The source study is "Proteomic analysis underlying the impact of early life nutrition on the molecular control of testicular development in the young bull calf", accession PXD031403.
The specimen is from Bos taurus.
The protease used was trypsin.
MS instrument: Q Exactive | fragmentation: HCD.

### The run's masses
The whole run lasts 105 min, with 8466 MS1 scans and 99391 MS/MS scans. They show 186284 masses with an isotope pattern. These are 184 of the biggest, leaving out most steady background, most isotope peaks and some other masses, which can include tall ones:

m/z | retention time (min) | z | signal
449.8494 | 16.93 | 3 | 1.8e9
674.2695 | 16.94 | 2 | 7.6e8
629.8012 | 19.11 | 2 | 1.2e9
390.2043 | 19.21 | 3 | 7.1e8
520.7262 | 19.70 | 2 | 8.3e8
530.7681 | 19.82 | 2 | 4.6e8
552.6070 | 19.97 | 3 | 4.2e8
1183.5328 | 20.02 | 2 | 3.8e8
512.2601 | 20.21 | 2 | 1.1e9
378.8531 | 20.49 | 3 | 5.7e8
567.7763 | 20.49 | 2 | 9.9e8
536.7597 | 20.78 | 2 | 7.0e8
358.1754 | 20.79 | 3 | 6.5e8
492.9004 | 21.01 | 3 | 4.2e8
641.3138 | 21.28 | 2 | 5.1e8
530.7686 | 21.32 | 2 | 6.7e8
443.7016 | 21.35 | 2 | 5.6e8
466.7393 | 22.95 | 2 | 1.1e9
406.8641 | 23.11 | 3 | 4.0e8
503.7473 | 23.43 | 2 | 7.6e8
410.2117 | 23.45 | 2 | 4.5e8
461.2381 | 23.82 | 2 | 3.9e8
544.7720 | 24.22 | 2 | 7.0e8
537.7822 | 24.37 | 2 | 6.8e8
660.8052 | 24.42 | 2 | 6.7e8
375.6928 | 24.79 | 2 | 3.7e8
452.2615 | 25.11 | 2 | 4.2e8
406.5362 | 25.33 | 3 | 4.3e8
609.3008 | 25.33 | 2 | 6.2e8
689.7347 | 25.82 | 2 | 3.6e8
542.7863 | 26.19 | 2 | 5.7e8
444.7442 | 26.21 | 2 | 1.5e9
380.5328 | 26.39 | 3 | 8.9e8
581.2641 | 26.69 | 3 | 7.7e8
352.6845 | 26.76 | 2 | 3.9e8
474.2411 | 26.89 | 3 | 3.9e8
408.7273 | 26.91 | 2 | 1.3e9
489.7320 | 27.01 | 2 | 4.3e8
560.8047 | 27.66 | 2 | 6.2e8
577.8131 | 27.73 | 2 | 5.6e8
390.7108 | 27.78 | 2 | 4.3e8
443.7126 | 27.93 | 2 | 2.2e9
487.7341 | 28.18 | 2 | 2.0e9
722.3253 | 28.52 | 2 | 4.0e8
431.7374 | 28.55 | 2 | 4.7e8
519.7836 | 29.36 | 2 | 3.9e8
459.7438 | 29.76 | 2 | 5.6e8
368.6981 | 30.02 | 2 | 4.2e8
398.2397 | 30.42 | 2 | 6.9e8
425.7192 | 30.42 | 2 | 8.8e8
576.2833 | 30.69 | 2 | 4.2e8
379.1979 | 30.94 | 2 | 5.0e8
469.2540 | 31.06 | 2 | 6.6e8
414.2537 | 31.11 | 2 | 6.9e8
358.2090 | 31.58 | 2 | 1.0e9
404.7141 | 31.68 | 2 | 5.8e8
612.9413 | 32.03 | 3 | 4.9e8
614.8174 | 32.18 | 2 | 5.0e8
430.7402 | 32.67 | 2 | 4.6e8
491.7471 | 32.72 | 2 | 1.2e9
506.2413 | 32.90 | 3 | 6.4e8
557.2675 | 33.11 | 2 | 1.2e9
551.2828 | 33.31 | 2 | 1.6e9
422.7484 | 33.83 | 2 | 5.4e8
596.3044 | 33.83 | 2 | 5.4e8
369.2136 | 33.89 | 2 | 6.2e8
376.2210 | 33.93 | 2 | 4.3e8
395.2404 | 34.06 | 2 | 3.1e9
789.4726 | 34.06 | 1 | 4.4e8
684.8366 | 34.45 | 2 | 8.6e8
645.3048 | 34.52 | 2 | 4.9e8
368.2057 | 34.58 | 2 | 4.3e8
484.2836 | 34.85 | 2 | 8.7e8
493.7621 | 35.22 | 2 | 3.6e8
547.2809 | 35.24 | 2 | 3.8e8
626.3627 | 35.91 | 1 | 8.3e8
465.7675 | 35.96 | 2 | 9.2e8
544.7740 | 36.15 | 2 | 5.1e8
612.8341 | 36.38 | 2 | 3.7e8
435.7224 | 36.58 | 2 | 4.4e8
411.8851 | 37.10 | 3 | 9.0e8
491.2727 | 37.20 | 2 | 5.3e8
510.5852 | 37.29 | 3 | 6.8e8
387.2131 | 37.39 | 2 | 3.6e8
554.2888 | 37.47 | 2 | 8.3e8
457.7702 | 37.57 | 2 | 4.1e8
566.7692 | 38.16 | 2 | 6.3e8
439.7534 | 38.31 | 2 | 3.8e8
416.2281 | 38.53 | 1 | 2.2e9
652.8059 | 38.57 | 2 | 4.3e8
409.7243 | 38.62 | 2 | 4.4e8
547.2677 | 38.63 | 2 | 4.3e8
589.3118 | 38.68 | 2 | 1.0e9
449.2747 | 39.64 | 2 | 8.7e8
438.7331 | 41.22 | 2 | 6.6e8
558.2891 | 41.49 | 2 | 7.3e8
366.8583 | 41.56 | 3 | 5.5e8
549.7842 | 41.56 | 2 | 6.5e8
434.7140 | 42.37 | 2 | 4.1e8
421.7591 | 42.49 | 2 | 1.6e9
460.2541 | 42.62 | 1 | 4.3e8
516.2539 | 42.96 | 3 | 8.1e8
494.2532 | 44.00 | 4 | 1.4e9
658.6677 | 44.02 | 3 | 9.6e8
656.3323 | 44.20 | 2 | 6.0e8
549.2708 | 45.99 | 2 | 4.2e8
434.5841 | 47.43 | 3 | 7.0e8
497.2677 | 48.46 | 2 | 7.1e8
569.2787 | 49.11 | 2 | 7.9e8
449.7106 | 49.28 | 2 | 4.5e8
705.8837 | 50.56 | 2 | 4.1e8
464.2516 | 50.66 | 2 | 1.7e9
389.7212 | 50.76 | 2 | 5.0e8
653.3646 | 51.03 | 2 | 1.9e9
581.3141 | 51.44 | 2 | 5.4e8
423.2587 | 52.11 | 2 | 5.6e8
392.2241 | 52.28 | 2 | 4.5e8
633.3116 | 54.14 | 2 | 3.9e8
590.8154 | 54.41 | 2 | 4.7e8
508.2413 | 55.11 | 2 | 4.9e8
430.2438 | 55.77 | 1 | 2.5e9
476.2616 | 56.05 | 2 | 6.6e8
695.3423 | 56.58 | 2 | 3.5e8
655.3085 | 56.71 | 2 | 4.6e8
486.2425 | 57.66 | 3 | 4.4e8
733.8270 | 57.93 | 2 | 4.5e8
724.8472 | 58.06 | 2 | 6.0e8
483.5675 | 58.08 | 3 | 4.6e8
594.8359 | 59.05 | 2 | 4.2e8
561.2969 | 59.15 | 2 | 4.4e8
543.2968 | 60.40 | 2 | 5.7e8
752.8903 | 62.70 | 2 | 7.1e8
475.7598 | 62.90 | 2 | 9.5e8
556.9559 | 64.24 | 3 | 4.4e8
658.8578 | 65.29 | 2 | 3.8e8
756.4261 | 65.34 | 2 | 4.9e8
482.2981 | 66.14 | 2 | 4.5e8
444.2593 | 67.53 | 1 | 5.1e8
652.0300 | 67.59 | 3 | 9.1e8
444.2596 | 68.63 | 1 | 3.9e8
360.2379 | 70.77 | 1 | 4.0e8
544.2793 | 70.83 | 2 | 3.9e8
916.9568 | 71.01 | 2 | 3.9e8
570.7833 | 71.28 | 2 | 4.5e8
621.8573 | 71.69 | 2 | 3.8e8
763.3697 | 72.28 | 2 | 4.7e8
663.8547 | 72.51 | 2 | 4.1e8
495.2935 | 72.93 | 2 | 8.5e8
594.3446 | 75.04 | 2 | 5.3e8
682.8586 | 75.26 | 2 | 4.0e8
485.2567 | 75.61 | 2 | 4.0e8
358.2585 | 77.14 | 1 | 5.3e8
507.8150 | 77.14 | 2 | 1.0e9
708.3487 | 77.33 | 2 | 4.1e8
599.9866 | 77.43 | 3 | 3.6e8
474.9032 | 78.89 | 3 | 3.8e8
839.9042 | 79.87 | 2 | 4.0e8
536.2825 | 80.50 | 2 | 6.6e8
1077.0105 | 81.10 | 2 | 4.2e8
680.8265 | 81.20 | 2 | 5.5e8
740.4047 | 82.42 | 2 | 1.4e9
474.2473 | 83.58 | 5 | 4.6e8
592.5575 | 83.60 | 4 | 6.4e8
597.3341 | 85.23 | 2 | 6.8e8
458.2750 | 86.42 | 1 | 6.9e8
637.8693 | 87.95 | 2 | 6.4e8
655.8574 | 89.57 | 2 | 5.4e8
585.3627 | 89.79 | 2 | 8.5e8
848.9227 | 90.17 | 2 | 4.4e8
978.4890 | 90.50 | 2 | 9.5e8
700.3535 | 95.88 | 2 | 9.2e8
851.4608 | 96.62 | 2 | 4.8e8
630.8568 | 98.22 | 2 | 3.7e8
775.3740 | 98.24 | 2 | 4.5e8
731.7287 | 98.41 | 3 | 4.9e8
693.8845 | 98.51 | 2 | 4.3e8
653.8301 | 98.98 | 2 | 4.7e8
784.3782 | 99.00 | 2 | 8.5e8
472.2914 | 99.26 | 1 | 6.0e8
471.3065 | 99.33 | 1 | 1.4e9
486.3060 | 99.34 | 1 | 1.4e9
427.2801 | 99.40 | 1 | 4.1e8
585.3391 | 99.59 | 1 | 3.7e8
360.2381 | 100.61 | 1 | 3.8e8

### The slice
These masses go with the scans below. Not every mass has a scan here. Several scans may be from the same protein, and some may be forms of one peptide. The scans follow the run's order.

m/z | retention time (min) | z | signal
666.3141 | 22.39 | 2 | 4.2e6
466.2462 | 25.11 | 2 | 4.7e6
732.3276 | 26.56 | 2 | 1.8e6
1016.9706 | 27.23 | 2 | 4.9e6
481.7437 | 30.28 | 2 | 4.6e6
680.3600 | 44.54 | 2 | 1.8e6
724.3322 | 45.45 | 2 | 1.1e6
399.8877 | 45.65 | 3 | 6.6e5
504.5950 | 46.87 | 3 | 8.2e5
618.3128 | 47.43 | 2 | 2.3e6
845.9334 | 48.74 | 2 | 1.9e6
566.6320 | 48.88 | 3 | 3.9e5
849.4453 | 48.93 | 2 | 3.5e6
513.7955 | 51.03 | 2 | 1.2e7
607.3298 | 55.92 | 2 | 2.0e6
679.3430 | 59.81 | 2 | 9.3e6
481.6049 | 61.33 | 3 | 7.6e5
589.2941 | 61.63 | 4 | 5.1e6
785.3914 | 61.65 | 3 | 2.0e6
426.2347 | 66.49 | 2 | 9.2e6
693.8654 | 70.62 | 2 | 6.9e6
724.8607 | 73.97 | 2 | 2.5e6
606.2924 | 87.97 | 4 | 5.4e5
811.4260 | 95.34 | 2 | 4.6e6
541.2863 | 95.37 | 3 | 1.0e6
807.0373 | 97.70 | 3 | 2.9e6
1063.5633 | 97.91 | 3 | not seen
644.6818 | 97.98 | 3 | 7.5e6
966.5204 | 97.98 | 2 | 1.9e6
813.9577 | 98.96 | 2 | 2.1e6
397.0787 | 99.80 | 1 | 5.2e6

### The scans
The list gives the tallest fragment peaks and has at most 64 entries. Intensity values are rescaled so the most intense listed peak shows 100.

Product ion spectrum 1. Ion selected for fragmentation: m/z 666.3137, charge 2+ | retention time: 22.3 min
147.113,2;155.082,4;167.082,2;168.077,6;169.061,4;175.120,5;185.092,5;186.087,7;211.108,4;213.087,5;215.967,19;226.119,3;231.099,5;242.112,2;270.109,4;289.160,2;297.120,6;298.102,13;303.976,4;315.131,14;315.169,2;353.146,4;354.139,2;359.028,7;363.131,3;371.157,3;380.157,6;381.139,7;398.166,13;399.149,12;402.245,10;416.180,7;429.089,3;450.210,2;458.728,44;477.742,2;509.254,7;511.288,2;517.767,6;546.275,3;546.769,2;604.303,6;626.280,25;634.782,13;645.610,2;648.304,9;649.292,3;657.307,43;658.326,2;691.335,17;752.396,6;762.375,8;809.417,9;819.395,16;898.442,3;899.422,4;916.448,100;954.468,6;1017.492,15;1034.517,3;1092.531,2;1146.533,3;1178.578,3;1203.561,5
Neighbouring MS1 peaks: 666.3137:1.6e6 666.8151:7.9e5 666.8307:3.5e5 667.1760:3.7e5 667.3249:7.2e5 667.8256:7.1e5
Peptide: QGETPGASSDLNR - 0.99
Fragment matches:
- 175.120: y1
- 289.160: y2
- 402.245: y3
- 604.303: y5
- 691.335: y6
- 762.375: y7
- 819.395: y8
- 916.448: y9
- 458.728: y9(2+)
- 1017.492: y10
- 509.254: y10(2+)
- 1146.533: y11
- 1203.561: y12
- 186.087: b2
- 315.131: b3
- 416.180: b4
- 898.442: y9-H2O
- 899.422: y9-NH3
- 450.210: y9-NH3(2+)
- 168.077: b2-H2O
- 169.061: b2-NH3
- 297.120: b3-H2O
- 298.102: b3-NH3
- 398.166: b4-H2O
- 399.149: b4-NH3
- 657.307: prec-H2O(2+)
- 155.082: internal-PG
- 213.087: internal-ET-H2O
- 226.119: internal-PGA
- 231.099: internal-ET

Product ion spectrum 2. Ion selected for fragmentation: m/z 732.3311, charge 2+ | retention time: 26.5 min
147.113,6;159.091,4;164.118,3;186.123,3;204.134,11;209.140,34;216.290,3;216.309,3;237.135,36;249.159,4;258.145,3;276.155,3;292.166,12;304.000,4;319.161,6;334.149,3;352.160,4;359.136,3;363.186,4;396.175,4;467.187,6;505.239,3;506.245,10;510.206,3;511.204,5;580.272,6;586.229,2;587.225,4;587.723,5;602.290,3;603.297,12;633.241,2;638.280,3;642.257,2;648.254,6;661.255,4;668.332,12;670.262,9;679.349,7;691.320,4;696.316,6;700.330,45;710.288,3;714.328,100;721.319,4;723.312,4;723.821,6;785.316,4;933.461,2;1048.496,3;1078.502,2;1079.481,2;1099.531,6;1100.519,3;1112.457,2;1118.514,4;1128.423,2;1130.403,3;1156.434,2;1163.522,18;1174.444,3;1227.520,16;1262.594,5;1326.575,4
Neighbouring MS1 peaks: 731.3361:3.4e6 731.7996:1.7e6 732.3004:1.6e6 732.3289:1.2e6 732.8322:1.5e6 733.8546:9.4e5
Peptide: HVDDLVM[+15.9949]QM[+15.9949]SEK - 0.99
Fragment matches:
- 147.113: y1
- 276.155: y2
- 363.186: y3
- 638.280: y5
- 785.316: y6
- 1227.520: y10
- 1326.575: y11
- 237.135: b2
- 352.160: b3
- 467.187: b4
- 580.272: b5
- 258.145: y2-H2O
- 721.319: y6-CH4SO
- 1048.496: y9-CH4SO
- 1163.522: y10-CH4SO
- 1262.594: y11-CH4SO
- 334.149: b3-H2O
- 209.140: a2
- 700.330: prec-CH4SO(2+)
- 723.821: prec-NH3(2+)

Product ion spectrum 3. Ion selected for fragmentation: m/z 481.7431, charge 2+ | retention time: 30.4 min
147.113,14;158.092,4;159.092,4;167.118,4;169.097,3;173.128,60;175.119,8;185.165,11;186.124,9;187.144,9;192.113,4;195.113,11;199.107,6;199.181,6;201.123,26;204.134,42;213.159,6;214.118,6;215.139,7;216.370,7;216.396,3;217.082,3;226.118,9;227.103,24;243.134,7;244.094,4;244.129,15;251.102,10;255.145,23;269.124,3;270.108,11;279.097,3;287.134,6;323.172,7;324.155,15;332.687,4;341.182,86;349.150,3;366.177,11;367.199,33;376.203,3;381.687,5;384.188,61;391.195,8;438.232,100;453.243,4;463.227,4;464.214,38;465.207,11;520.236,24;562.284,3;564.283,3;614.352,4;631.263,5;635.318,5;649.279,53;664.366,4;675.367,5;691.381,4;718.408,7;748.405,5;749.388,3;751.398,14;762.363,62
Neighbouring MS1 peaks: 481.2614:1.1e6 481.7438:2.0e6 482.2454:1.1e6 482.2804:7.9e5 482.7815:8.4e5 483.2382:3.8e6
Peptide: SLIEESER - 0.99
Fragment matches:
- 175.119: y1
- 391.195: y3
- 520.236: y4
- 649.279: y5
- 762.363: y6
- 381.687: y6(2+)
- 438.232: y7(2+)
- 201.123: b2
- 158.092: y1-NH3
- 287.134: y2-NH3
- 631.263: y5-H2O
- 173.128: a2

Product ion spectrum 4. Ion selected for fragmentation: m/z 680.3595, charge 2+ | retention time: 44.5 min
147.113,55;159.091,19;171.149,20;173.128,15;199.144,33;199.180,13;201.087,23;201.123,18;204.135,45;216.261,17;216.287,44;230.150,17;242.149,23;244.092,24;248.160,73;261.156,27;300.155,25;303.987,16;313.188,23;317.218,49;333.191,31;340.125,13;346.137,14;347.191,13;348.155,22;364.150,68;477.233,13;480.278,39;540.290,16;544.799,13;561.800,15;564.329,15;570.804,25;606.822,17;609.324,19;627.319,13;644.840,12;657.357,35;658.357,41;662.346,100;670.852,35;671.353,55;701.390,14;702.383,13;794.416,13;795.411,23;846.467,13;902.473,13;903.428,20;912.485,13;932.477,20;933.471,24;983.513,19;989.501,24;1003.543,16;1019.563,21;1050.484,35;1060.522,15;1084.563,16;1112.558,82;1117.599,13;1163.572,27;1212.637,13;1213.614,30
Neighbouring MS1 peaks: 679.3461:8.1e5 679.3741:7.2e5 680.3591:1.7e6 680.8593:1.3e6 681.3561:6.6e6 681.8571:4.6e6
Peptide: AAEELLREAETK - 0.99
Fragment matches:
- 147.113: y1
- 248.160: y2
- 846.467: y7
- 480.278: y8(2+)
- 544.799: y9(2+)
- 609.324: y10(2+)
- 644.840: y11(2+)
- 912.485: b8
- 983.513: b9
- 1112.558: b10
- 1213.614: b11
- 230.150: y2-H2O
- 1084.563: a10
- 671.353: prec-H2O(2+)

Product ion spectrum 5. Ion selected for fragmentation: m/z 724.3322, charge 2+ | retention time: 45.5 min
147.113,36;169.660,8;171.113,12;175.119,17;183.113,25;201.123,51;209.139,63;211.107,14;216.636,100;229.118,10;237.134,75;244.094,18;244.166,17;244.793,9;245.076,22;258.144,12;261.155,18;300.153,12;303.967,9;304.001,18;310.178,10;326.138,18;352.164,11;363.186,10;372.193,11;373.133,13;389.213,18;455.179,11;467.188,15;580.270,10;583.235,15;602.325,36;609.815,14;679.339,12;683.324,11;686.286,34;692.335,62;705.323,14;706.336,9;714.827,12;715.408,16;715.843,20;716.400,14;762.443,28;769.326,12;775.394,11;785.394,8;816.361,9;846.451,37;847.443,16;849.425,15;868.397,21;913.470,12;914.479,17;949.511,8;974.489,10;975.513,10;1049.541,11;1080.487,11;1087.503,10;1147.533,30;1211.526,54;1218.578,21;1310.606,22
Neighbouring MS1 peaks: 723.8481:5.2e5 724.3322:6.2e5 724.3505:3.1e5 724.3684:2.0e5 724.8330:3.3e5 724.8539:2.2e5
Relative to scan 2, the neutral mass is about 16.00 Da lighter. Shared peaks include scan 2's b2, b3, b4, b5, y1 and y3. Shifted by that mass: that scan's y6 to 769.326, y10 to 1211.526, y11 to 1310.606.
Peptide: HVDDLVMQM[+15.9949]SEK - 0.55 / HVDDLVM[+15.9949]QMSEK - 0.45
The fragments leave the site open.
Fragment matches for the first candidate:
- 147.113: y1
- 363.186: y3
- 769.326: y6
- 868.397: y7
- 1211.526: y10
- 1310.606: y11
- 237.134: b2
- 352.164: b3
- 467.188: b4
- 580.270: b5
- 679.339: b6
- 258.144: y2-H2O
- 705.323: y6-CH4SO
- 1147.533: y10-CH4SO
- 209.139: a2
- 692.335: prec-CH4SO(2+)
Likely also present: EVDEQMLNVQNK (2+), giving b2 229.118, y2 261.155, y3 389.213, y5 602.325, y6 715.408, y7 846.451, y10 1218.578

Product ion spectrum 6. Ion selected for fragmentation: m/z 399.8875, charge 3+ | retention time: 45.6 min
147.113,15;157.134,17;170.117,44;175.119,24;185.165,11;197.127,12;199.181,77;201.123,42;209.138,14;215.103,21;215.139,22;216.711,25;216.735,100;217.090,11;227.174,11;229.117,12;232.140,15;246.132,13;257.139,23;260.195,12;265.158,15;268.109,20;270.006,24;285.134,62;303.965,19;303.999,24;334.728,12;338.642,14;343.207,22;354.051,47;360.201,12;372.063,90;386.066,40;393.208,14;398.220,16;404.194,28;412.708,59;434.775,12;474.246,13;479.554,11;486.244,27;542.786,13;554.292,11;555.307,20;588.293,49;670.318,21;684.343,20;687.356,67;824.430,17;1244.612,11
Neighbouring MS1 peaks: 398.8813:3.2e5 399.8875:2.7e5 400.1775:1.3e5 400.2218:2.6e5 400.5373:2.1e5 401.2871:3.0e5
Peptide: LLFHVNNGAGR - 0.99
Fragment matches:
- 175.119: y1
- 232.140: y2
- 360.201: y4
- 474.246: y5
- 588.293: y6
- 687.356: y7
- 412.708: y8(2+)
- 486.244: y9(2+)
- 542.786: y10(2+)
- 227.174: b2
- 670.318: y7-NH3
- 404.194: y8-NH3(2+)
- 199.181: a2
- 398.220: internal-LFH

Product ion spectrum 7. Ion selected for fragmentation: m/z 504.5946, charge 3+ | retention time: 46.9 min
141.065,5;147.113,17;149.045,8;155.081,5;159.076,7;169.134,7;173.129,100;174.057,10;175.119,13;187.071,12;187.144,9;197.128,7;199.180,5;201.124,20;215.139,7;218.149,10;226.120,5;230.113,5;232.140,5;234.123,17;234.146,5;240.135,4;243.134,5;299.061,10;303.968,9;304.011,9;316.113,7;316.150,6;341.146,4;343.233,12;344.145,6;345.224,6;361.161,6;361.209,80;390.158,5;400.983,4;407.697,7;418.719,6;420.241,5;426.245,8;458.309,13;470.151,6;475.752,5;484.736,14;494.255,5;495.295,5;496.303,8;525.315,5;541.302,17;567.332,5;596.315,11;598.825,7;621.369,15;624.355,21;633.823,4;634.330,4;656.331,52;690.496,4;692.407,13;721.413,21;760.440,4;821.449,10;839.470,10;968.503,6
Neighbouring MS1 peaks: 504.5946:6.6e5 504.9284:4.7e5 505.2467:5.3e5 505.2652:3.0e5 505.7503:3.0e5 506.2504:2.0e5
Peptide: SIDDLEEK[+57.0215]VAHAK - 0.70
Fragment matches:
- 147.113: y1
- 218.149: y2
- 426.245: y4
- 525.315: y5
- 839.470: y7
- 420.241: y7(2+)
- 968.503: y8
- 541.302: y9(2+)
- 598.825: y10(2+)
- 656.331: y11(2+)
- 201.124: b2
- 316.150: b3
- 475.752: y8-H2O(2+)
- 173.129: a2
- 344.145: internal-IDD

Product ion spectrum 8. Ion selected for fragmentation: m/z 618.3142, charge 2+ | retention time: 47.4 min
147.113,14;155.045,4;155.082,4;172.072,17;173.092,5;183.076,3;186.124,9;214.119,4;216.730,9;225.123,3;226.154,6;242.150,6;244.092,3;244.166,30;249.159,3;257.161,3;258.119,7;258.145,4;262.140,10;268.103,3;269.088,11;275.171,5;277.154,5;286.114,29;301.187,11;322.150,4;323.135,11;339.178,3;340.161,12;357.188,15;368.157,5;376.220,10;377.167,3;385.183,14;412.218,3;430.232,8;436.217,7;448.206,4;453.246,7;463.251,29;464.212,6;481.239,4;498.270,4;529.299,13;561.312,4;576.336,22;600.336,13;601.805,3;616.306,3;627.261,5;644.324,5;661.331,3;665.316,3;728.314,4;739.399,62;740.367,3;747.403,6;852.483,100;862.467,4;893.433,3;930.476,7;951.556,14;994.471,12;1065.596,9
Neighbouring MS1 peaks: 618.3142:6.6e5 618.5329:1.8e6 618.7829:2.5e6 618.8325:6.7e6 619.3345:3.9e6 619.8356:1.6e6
Peptide: LQTDIEEM[+15.9949]IK - 0.90
Fragment matches:
- 147.113: y1
- 665.316: y5
- 893.433: y7
- 994.471: y8
- 242.150: b2
- 930.476: y8-CH4SO
- 225.123: b2-NH3
Likely also present: GNNVLYISTQK (2+), giving b2 172.072, y2 275.171, b3 286.114, y3 376.220, b4 385.183, y4 463.251, b5 498.270, y5 576.336, b6 661.331, y6 739.399, y7 852.483, y8 951.556, y9 1065.596

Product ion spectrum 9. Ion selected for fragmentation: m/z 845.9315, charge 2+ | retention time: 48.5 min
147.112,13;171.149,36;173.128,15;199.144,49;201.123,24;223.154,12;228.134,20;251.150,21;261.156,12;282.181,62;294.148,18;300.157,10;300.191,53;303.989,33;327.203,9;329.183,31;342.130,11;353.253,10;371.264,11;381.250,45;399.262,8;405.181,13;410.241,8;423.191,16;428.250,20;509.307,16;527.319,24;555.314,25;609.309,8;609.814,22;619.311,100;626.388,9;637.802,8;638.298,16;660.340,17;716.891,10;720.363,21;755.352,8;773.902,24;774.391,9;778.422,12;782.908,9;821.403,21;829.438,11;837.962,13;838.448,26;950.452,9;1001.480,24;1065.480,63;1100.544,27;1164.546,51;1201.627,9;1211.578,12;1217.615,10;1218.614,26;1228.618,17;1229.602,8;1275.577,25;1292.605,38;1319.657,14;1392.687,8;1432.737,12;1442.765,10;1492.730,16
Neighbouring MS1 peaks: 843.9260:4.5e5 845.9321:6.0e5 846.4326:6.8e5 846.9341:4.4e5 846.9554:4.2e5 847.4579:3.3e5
Peptide: VVTVQVDETTPVEM[+15.9949]K - 0.99
Fragment matches:
- 147.112: y1
- 294.148: y2
- 423.191: y3
- 619.311: y5
- 720.363: y6
- 821.403: y7
- 950.452: y8
- 1065.480: y9
- 1164.546: y10
- 1292.605: y11
- 1492.730: y13
- 199.144: b2
- 300.191: b3
- 399.262: b4
- 527.319: b5
- 626.388: b6
- 405.181: y3-H2O
- 555.314: y5-CH4SO
- 1001.480: y9-CH4SO
- 1100.544: y10-CH4SO
- 1275.577: y11-NH3
- 637.802: y11-H2O(2+)
- 638.298: y11-NH3(2+)
- 282.181: b3-H2O
- 381.250: b4-H2O
- 509.307: b5-H2O
- 171.149: a2
- 371.264: a4
- 173.128: internal-VT-CO
- 201.123: internal-VT
- 228.134: internal-VQ
- 300.157: internal-TTP
- 327.203: internal-VQV
- 329.183: internal-TVQ
- 428.250: internal-VTVQ

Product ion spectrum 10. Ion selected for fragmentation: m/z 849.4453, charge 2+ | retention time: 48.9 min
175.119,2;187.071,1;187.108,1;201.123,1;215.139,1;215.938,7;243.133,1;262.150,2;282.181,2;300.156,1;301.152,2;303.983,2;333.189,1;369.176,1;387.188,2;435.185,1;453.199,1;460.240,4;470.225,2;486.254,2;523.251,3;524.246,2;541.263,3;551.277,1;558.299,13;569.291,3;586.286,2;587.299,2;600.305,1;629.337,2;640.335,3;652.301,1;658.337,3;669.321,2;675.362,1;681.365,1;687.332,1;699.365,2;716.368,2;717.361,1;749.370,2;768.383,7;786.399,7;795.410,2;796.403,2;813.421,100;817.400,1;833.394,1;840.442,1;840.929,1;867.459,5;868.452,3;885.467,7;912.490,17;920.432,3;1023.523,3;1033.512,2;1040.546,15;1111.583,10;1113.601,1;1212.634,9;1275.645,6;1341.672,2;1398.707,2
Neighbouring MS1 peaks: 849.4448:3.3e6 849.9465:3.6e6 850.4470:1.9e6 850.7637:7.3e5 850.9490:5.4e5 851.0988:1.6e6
Peptide: VSLGETAQVPSAPQASR - 0.99
Fragment matches:
- 175.119: y1
- 262.150: y2
- 333.189: y3
- 558.299: y5
- 629.337: y6
- 716.368: y7
- 813.421: y8
- 912.490: y9
- 1040.546: y10
- 1111.583: y11
- 1212.634: y12
- 1341.672: y13
- 1398.707: y14
- 187.108: b2
- 486.254: b5
- 587.299: b6
- 658.337: b7
- 786.399: b8
- 885.467: b9
- 795.410: y8-H2O
- 796.403: y8-NH3
- 1023.523: y10-NH3
- 282.181: b3-H2O
- 569.291: b6-H2O
- 640.335: b7-H2O
- 768.383: b8-H2O
- 867.459: b9-H2O
- 840.442: prec-H2O(2+)
- 840.929: prec-NH3(2+)
- 187.071: internal-GE
- 201.123: internal-SL
- 300.156: internal-LGE
- 301.152: internal-TAQ
- 387.188: internal-SLGE

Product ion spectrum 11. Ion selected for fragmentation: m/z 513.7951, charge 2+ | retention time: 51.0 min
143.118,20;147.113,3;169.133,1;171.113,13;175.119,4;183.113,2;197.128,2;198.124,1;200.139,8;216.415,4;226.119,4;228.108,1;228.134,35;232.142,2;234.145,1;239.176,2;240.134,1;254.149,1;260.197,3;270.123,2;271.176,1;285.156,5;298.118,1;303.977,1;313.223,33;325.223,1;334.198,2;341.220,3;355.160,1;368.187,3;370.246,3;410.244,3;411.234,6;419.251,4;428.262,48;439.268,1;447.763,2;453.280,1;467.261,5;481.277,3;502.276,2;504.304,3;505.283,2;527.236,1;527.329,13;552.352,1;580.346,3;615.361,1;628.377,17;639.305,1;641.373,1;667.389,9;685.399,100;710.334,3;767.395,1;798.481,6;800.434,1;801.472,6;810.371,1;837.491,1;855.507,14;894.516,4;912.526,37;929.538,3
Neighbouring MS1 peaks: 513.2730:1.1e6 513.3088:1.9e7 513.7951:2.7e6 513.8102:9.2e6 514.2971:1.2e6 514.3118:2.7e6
Peptide: PQEELAVLK - 0.35
Fragment matches:
- 147.113: y1
- 260.197: y2
- 801.472: y7
- 929.538: y8
- 226.119: b2
- 355.160: b3
- 767.395: b7
- 198.124: a2
- 505.283: prec-NH3(2+)

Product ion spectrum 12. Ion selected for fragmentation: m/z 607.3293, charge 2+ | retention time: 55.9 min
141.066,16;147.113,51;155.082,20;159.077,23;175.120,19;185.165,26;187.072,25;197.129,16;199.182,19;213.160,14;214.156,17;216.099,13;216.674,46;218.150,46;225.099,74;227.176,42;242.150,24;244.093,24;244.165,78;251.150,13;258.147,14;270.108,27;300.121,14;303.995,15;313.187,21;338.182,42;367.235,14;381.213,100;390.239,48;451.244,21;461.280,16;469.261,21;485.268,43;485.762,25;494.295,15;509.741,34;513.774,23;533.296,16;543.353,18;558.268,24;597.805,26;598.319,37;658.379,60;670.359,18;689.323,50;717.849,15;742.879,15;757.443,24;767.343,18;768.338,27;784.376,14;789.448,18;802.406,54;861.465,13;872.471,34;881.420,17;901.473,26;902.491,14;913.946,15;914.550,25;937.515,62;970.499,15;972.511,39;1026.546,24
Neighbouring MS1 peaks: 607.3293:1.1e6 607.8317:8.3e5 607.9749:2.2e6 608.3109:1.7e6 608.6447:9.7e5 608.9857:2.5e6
Peptide: QLAVIGDDINR - 0.99
Fragment matches:
- 175.120: y1
- 689.323: y6
- 802.406: y7
- 901.473: y8
- 451.244: y8(2+)
- 972.511: y9
- 242.150: b2
- 313.187: b3
- 214.156: a2
- 598.319: prec-H2O(2+)
Likely also present: GEGPDVDVSLPK (2+), giving y1 147.113, b2 187.072, b3 244.093, y2 244.165, y5 543.353, y6 658.379, y7 757.443, y8 872.471, y10 1026.546

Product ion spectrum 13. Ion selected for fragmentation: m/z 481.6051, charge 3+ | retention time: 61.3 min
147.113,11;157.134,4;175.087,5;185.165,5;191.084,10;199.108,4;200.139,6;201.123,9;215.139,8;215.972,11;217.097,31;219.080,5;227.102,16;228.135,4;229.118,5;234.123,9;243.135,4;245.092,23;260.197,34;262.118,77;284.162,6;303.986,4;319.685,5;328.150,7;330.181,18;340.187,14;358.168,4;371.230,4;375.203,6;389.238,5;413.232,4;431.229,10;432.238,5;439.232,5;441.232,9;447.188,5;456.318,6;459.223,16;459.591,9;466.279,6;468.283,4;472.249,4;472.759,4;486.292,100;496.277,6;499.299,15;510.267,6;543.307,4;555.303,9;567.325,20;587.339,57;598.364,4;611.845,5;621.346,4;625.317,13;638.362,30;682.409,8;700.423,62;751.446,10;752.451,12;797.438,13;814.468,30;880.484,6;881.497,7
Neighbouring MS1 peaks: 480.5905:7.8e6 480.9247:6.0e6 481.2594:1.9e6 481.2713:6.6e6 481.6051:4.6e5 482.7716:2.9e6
Peptide: LDKDPIYVGGLPR - 0.90
Fragment matches:
- 499.299: y5
- 598.364: y6
- 486.292: y9(2+)
- 229.118: b2
- 472.249: b4
- 472.759: b8(2+)
- 340.187: b3-NH3
- 201.123: a2
Likely also present: M[+15.9949]ALDIEIATYRK (3+), giving y1 147.113, b2 219.080, b4 447.188, y3 466.279, y4 567.325, y5 638.362, y6 751.446, y7 880.484

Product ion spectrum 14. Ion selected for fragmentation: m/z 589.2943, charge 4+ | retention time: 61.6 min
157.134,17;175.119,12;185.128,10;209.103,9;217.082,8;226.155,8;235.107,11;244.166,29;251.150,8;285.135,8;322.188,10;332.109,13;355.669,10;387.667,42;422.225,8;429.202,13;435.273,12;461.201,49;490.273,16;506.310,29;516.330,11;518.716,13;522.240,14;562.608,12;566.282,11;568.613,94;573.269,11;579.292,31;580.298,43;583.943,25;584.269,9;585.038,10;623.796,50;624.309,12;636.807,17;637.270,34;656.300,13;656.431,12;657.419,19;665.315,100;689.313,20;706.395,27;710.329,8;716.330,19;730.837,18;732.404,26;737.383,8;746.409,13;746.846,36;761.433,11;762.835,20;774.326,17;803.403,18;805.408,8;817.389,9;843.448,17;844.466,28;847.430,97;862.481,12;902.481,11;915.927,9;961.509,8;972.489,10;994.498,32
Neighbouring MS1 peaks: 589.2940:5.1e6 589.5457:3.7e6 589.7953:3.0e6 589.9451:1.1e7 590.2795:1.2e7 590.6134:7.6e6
Peptide: ALLHAPTGTYGDGQEHSISMIR - 0.99
Fragment matches:
- 175.119: y1
- 706.395: y6
- 843.448: y7
- 422.225: y7(2+)
- 972.489: y8
- 579.292: y10(2+)
- 636.807: y11(2+)
- 665.315: y12(2+)
- 746.846: y13(2+)
- 185.128: b2
- 435.273: b4
- 506.310: b5
- 761.433: b8
- 862.481: b9
- 656.300: y12-H2O(2+)
- 844.466: b9-H2O
- 157.134: a2
- 585.038: prec-NH3(4+)
- 322.188: internal-LHA
Likely also present: RVFITDDFHDMM[+15.9949]PK (3+), giving y2 244.166, b4 516.330, y4 522.240, y5 637.270, b6 732.404, y6 774.326, b7 847.430, b8 994.498

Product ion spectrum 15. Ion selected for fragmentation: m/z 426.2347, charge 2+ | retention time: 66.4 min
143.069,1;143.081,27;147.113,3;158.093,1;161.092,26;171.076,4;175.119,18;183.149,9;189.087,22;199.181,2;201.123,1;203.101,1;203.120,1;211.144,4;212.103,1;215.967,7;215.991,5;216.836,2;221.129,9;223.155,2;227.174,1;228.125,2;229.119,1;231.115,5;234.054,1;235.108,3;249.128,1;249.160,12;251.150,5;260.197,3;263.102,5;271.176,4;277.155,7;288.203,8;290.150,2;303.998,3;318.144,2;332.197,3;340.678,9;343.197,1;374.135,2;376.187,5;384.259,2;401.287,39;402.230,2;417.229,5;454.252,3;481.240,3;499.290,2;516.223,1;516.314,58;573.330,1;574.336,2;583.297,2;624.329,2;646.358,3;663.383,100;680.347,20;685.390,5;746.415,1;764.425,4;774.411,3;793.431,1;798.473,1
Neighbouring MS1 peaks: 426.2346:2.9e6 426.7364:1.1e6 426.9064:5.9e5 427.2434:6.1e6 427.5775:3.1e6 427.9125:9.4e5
Peptide: STFDLLR - 0.99
Fragment matches:
- 175.119: y1
- 288.203: y2
- 401.287: y3
- 516.314: y4
- 663.383: y5
- 332.197: y5(2+)
- 764.425: y6
- 189.087: b2
- 158.093: y1-NH3
- 271.176: y2-NH3
- 384.259: y3-NH3
- 499.290: y4-NH3
- 646.358: y5-NH3
- 746.415: y6-H2O
- 171.076: b2-H2O
- 318.144: b3-H2O
- 161.092: a2
- 417.229: prec-H2O(2+)
- 199.181: internal-LL-CO
- 201.123: internal-DL-CO
- 227.174: internal-LL
- 229.119: internal-DL
- 235.108: internal-FD-CO
- 263.102: internal-FD
- 376.187: internal-FDL

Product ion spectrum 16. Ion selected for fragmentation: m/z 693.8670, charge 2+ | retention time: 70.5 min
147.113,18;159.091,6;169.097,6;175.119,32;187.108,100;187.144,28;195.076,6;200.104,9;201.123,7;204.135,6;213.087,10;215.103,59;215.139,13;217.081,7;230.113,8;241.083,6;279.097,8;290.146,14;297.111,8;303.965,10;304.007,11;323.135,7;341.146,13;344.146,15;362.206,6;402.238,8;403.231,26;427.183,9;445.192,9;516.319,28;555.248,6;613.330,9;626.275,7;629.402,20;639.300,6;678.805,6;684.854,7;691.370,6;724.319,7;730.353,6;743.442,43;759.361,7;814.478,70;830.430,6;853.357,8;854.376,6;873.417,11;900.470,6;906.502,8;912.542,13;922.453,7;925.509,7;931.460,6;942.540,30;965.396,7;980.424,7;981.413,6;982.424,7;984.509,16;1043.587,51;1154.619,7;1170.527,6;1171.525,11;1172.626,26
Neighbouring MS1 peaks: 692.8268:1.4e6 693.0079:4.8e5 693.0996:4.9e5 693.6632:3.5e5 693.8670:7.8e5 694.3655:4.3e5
Peptide: DVETQANLLLDR - 0.99
Fragment matches:
- 175.119: y1
- 290.146: y2
- 403.231: y3
- 516.319: y4
- 629.402: y5
- 743.442: y6
- 814.478: y7
- 942.540: y8
- 1043.587: y9
- 1172.626: y10
- 215.103: b2
- 344.146: b3
- 445.192: b4
- 984.509: b9
- 925.509: y8-NH3
- 1154.619: y10-H2O
- 427.183: b4-H2O
- 555.248: b5-H2O
- 626.275: b6-H2O
- 187.108: a2
- 684.854: prec-H2O(2+)
- 200.104: internal-QA
- 230.113: internal-TQ

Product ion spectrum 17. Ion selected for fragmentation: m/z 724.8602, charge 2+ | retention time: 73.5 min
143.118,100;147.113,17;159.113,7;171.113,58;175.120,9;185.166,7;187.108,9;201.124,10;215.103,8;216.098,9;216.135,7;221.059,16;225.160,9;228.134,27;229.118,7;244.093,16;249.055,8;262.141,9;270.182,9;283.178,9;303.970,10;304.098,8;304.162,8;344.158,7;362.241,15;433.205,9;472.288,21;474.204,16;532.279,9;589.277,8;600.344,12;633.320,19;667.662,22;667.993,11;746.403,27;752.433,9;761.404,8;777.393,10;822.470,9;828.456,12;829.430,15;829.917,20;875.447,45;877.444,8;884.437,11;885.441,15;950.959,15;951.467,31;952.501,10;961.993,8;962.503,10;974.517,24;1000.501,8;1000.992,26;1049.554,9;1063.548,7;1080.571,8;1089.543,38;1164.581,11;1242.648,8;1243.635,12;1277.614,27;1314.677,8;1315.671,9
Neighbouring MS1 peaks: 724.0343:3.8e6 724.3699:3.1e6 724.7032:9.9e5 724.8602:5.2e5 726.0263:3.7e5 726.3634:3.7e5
Peptide: unknown

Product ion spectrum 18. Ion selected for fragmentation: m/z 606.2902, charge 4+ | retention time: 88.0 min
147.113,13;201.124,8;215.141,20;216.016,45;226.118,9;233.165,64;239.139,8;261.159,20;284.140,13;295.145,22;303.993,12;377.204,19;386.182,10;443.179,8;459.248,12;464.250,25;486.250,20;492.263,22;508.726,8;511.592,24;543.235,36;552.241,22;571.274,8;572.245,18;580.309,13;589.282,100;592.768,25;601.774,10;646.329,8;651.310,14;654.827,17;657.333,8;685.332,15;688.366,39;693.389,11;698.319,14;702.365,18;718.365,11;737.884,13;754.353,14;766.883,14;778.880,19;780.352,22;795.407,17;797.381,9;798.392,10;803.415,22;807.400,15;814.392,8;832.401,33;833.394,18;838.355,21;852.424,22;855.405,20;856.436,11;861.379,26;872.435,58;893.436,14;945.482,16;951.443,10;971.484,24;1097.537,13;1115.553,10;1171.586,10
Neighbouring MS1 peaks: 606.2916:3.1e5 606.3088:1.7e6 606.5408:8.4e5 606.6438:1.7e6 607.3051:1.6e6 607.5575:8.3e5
Peptide: HTHEGDPLESVVFIYSM[+15.9949]PGYK - 0.90
Fragment matches:
- 147.113: y1
- 464.250: y4
- 698.319: y6
- 861.379: y7
- 508.726: b9(2+)
- 552.241: b10(2+)
- 601.774: b11(2+)
- 651.310: b12(2+)
- 797.381: y7-CH4SO
- 543.235: b10-H2O(2+)
- 592.768: b11-H2O(2+)

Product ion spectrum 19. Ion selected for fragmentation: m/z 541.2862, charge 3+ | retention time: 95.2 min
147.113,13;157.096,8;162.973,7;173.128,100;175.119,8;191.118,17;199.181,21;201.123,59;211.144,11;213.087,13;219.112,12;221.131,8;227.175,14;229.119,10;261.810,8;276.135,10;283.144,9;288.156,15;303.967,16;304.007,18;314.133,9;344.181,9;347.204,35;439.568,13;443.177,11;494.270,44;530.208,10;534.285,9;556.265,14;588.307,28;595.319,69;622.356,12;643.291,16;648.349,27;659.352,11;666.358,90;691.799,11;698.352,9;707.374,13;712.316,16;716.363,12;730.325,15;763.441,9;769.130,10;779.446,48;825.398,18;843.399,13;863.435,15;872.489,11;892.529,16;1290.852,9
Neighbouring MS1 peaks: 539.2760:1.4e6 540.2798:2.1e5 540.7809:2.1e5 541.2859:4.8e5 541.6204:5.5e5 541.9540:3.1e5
Peptide: SLSPDTELLATFATR - 0.99
Fragment matches:
- 175.119: y1
- 347.204: y3
- 494.270: y4
- 595.319: y5
- 666.358: y6
- 779.446: y7
- 892.529: y8
- 201.123: b2
- 288.156: b3
- 730.325: b7
- 843.399: b8
- 648.349: y6-H2O
- 712.316: b7-H2O
- 825.398: b8-H2O
- 173.128: a2
- 191.118: internal-FA-CO
- 199.181: internal-LL-CO
- 213.087: internal-PD
- 219.112: internal-FA
- 227.175: internal-LL
- 314.133: internal-PDT
- 344.181: internal-TEL
- 443.177: internal-PDTE
- 556.265: internal-PDTEL

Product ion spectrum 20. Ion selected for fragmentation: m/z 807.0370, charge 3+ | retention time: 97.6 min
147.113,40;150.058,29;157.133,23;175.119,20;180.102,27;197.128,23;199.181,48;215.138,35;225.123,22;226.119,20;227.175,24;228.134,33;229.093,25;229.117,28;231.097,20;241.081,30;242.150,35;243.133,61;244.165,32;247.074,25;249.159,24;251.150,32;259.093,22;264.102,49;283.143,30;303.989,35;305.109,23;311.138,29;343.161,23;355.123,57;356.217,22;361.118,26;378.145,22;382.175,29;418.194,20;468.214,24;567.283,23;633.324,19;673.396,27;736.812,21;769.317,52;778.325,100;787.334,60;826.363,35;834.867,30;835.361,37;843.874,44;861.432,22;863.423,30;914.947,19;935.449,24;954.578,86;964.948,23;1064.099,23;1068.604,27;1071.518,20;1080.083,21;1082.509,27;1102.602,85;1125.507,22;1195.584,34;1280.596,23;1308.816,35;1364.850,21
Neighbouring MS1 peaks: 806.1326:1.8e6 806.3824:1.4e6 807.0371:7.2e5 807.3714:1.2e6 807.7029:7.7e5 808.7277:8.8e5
Peptide: EENLSMHQM[+15.9949]LDQTLLELNNM - 0.80 / EENLSM[+15.9949]HQMLDQTLLELNNM - 0.10
The fragments leave the site open.
Fragment matches for the first candidate:
- 150.058: y1
- 264.102: y2
- 378.145: y3
- 259.093: b2
- 736.812: b12(2+)
- 787.334: b13(2+)
- 843.874: b14(2+)
- 964.948: b16(2+)
- 247.074: y2-NH3
- 361.118: y3-NH3
- 241.081: b2-H2O
- 355.123: b3-H2O
- 468.214: b4-H2O
- 778.325: b13-H2O(2+)
- 834.867: b14-H2O(2+)
- 835.361: b14-NH3(2+)
- 231.097: a2
- 356.217: internal-LLE

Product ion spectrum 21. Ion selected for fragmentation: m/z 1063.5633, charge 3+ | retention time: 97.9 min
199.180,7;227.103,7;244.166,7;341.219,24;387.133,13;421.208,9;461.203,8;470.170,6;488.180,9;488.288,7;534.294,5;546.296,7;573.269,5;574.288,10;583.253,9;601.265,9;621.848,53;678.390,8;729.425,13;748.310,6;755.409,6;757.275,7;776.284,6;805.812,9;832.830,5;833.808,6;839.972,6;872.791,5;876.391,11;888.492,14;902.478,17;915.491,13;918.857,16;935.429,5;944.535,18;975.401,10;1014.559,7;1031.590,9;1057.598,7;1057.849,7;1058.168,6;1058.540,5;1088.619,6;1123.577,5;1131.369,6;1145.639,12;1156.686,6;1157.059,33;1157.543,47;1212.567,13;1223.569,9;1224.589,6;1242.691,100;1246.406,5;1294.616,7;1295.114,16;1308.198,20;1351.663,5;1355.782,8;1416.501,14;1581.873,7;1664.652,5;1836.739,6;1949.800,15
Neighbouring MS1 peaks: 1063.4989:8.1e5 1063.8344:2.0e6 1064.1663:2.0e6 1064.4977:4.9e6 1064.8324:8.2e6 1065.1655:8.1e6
Peptide: APEYIPNAHQFGLAEGSHLVLPFNQLAVR - 0.60
Fragment matches:
- 944.535: y8
- 1156.686: y10
- 1308.198: y24(2+)
- 461.203: b4
- 574.288: b5
- 546.296: a5

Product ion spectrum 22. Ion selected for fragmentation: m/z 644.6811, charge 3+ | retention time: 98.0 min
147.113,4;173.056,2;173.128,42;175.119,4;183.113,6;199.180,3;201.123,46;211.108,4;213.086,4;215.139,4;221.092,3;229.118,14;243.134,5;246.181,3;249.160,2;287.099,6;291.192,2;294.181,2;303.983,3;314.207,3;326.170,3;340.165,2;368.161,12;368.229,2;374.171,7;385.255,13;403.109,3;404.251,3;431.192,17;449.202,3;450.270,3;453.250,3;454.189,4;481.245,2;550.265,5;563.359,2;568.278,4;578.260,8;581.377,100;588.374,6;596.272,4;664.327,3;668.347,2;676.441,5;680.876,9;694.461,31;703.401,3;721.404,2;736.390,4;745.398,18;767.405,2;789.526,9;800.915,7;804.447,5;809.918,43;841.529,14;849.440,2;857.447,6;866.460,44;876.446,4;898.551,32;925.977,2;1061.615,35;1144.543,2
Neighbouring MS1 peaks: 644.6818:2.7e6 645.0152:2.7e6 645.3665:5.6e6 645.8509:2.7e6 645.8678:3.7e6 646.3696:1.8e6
Peptide: SLIEESERLATDALGTVK - 0.99
Fragment matches:
- 147.113: y1
- 246.181: y2
- 404.251: y4
- 588.374: y6
- 703.401: y7
- 804.447: y8
- 680.876: y13(2+)
- 745.398: y14(2+)
- 809.918: y15(2+)
- 866.460: y16(2+)
- 201.123: b2
- 314.207: b3
- 736.390: y14-H2O(2+)
- 800.915: y15-H2O(2+)
- 183.113: b2-H2O
- 664.327: b12-NH3(2+)
- 173.128: a2
Likely also present: EVYGFLPVPLR (2+), giving y1 175.119, b2 229.118, y3 385.255, b4 449.202, y5 581.377, b5 596.272, y6 694.461, y7 841.529, y8 898.551, y9 1061.615

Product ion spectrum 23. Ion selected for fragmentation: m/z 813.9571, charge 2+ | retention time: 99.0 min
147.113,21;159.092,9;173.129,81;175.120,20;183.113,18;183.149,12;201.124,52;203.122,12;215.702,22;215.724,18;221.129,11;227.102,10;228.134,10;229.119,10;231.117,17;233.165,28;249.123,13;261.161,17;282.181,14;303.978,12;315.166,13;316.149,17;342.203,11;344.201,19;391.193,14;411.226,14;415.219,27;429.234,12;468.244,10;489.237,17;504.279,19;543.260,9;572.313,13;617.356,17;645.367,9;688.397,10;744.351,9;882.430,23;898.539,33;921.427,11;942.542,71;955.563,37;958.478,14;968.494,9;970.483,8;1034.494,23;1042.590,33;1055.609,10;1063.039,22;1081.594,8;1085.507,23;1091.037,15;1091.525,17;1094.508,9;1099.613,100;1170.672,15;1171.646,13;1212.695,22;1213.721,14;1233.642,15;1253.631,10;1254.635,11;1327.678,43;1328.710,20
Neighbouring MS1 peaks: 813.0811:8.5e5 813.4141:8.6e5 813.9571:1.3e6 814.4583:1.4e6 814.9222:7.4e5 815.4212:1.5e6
Peptide: VTVDLGSGPLALITDR - 0.99
Fragment matches:
- 175.120: y1
- 391.193: y3
- 504.279: y4
- 617.356: y5
- 688.397: y6
- 898.539: y8
- 955.563: y9
- 1042.590: y10
- 1099.613: y11
- 1212.695: y12
- 201.124: b2
- 415.219: b4
- 1081.594: y11-H2O
- 183.113: b2-H2O
- 282.181: b3-H2O
- 173.129: a2
- 315.166: internal-LGSG
- 316.149: internal-TVD
- 429.234: internal-TVDL

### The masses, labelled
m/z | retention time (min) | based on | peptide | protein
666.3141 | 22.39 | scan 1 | QGETPGASSDLNR | LAMA1
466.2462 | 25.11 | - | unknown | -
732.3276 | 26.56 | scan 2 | HVDDLVM[+15.9949]QM[+15.9949]SEK | LAMA1
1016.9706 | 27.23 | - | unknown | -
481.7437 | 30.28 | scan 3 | SLIEESER | LAMA1
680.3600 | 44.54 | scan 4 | AAEELLREAETK | LAMA1
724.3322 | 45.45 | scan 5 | HVDDLVMQM[+15.9949]SEK (site uncertain) | LAMA1
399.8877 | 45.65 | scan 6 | LLFHVNNGAGR | LAMA1
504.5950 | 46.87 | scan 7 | SIDDLEEK[+57.0215]VAHAK (uncertain) | TPM1, if the peptide is right
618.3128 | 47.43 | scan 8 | LQTDIEEM[+15.9949]IK | LAMA1
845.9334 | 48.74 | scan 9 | VVTVQVDETTPVEM[+15.9949]K | LAMA1
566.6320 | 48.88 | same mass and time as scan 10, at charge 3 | VSLGETAQVPSAPQASR | PYM1
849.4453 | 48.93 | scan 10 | VSLGETAQVPSAPQASR | PYM1
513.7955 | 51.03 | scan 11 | PQEELAVLK (only a guess) | LAMA1, if the peptide is right
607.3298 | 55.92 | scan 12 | QLAVIGDDINR | BAK1
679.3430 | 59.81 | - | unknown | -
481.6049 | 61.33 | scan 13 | LDKDPIYVGGLPR | LAMA1
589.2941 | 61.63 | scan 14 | ALLHAPTGTYGDGQEHSISMIR | LAMA1
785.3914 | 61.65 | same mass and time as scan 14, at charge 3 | ALLHAPTGTYGDGQEHSISMIR | LAMA1
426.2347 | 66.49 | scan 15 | STFDLLR | LAMA1
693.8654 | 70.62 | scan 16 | DVETQANLLLDR | LAMA1
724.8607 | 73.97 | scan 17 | unknown | -
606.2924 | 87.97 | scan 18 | HTHEGDPLESVVFIYSM[+15.9949]PGYK | TWF2
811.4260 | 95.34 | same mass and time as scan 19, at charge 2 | SLSPDTELLATFATR | LAMA1
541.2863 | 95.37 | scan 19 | SLSPDTELLATFATR | LAMA1
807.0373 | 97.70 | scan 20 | EENLSMHQM[+15.9949]LDQTLLELNNM (site uncertain) | TPM1
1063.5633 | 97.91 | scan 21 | APEYIPNAHQFGLAEGSHLVLPFNQLAVR (uncertain) | LAMA1, if the peptide is right
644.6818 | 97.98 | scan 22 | SLIEESERLATDALGTVK | LAMA1
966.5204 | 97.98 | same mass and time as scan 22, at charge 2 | SLIEESERLATDALGTVK | LAMA1
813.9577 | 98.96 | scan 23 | VTVDLGSGPLALITDR | LAMA1
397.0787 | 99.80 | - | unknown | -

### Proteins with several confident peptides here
- Scans 1, 2, 3, 4, 5, 6, 8, 9, 13, 14, 15, 16, 19, 22 and 23: 14 peptides of Basement membrane-specific heparan sulfate proteoglycan core protein (LAMA1, F1MEG3). These scans cover residues 1667-1676, 1767-1778, 1855-1866, 1915-1932, 2077-2088, 2369-2384, 2420-2445, 2470-2476, 2507-2521, 2572-2593, 2597-2611 and 2963-2973 of its 3089 residues. Scans 11 and 21 may belong here too.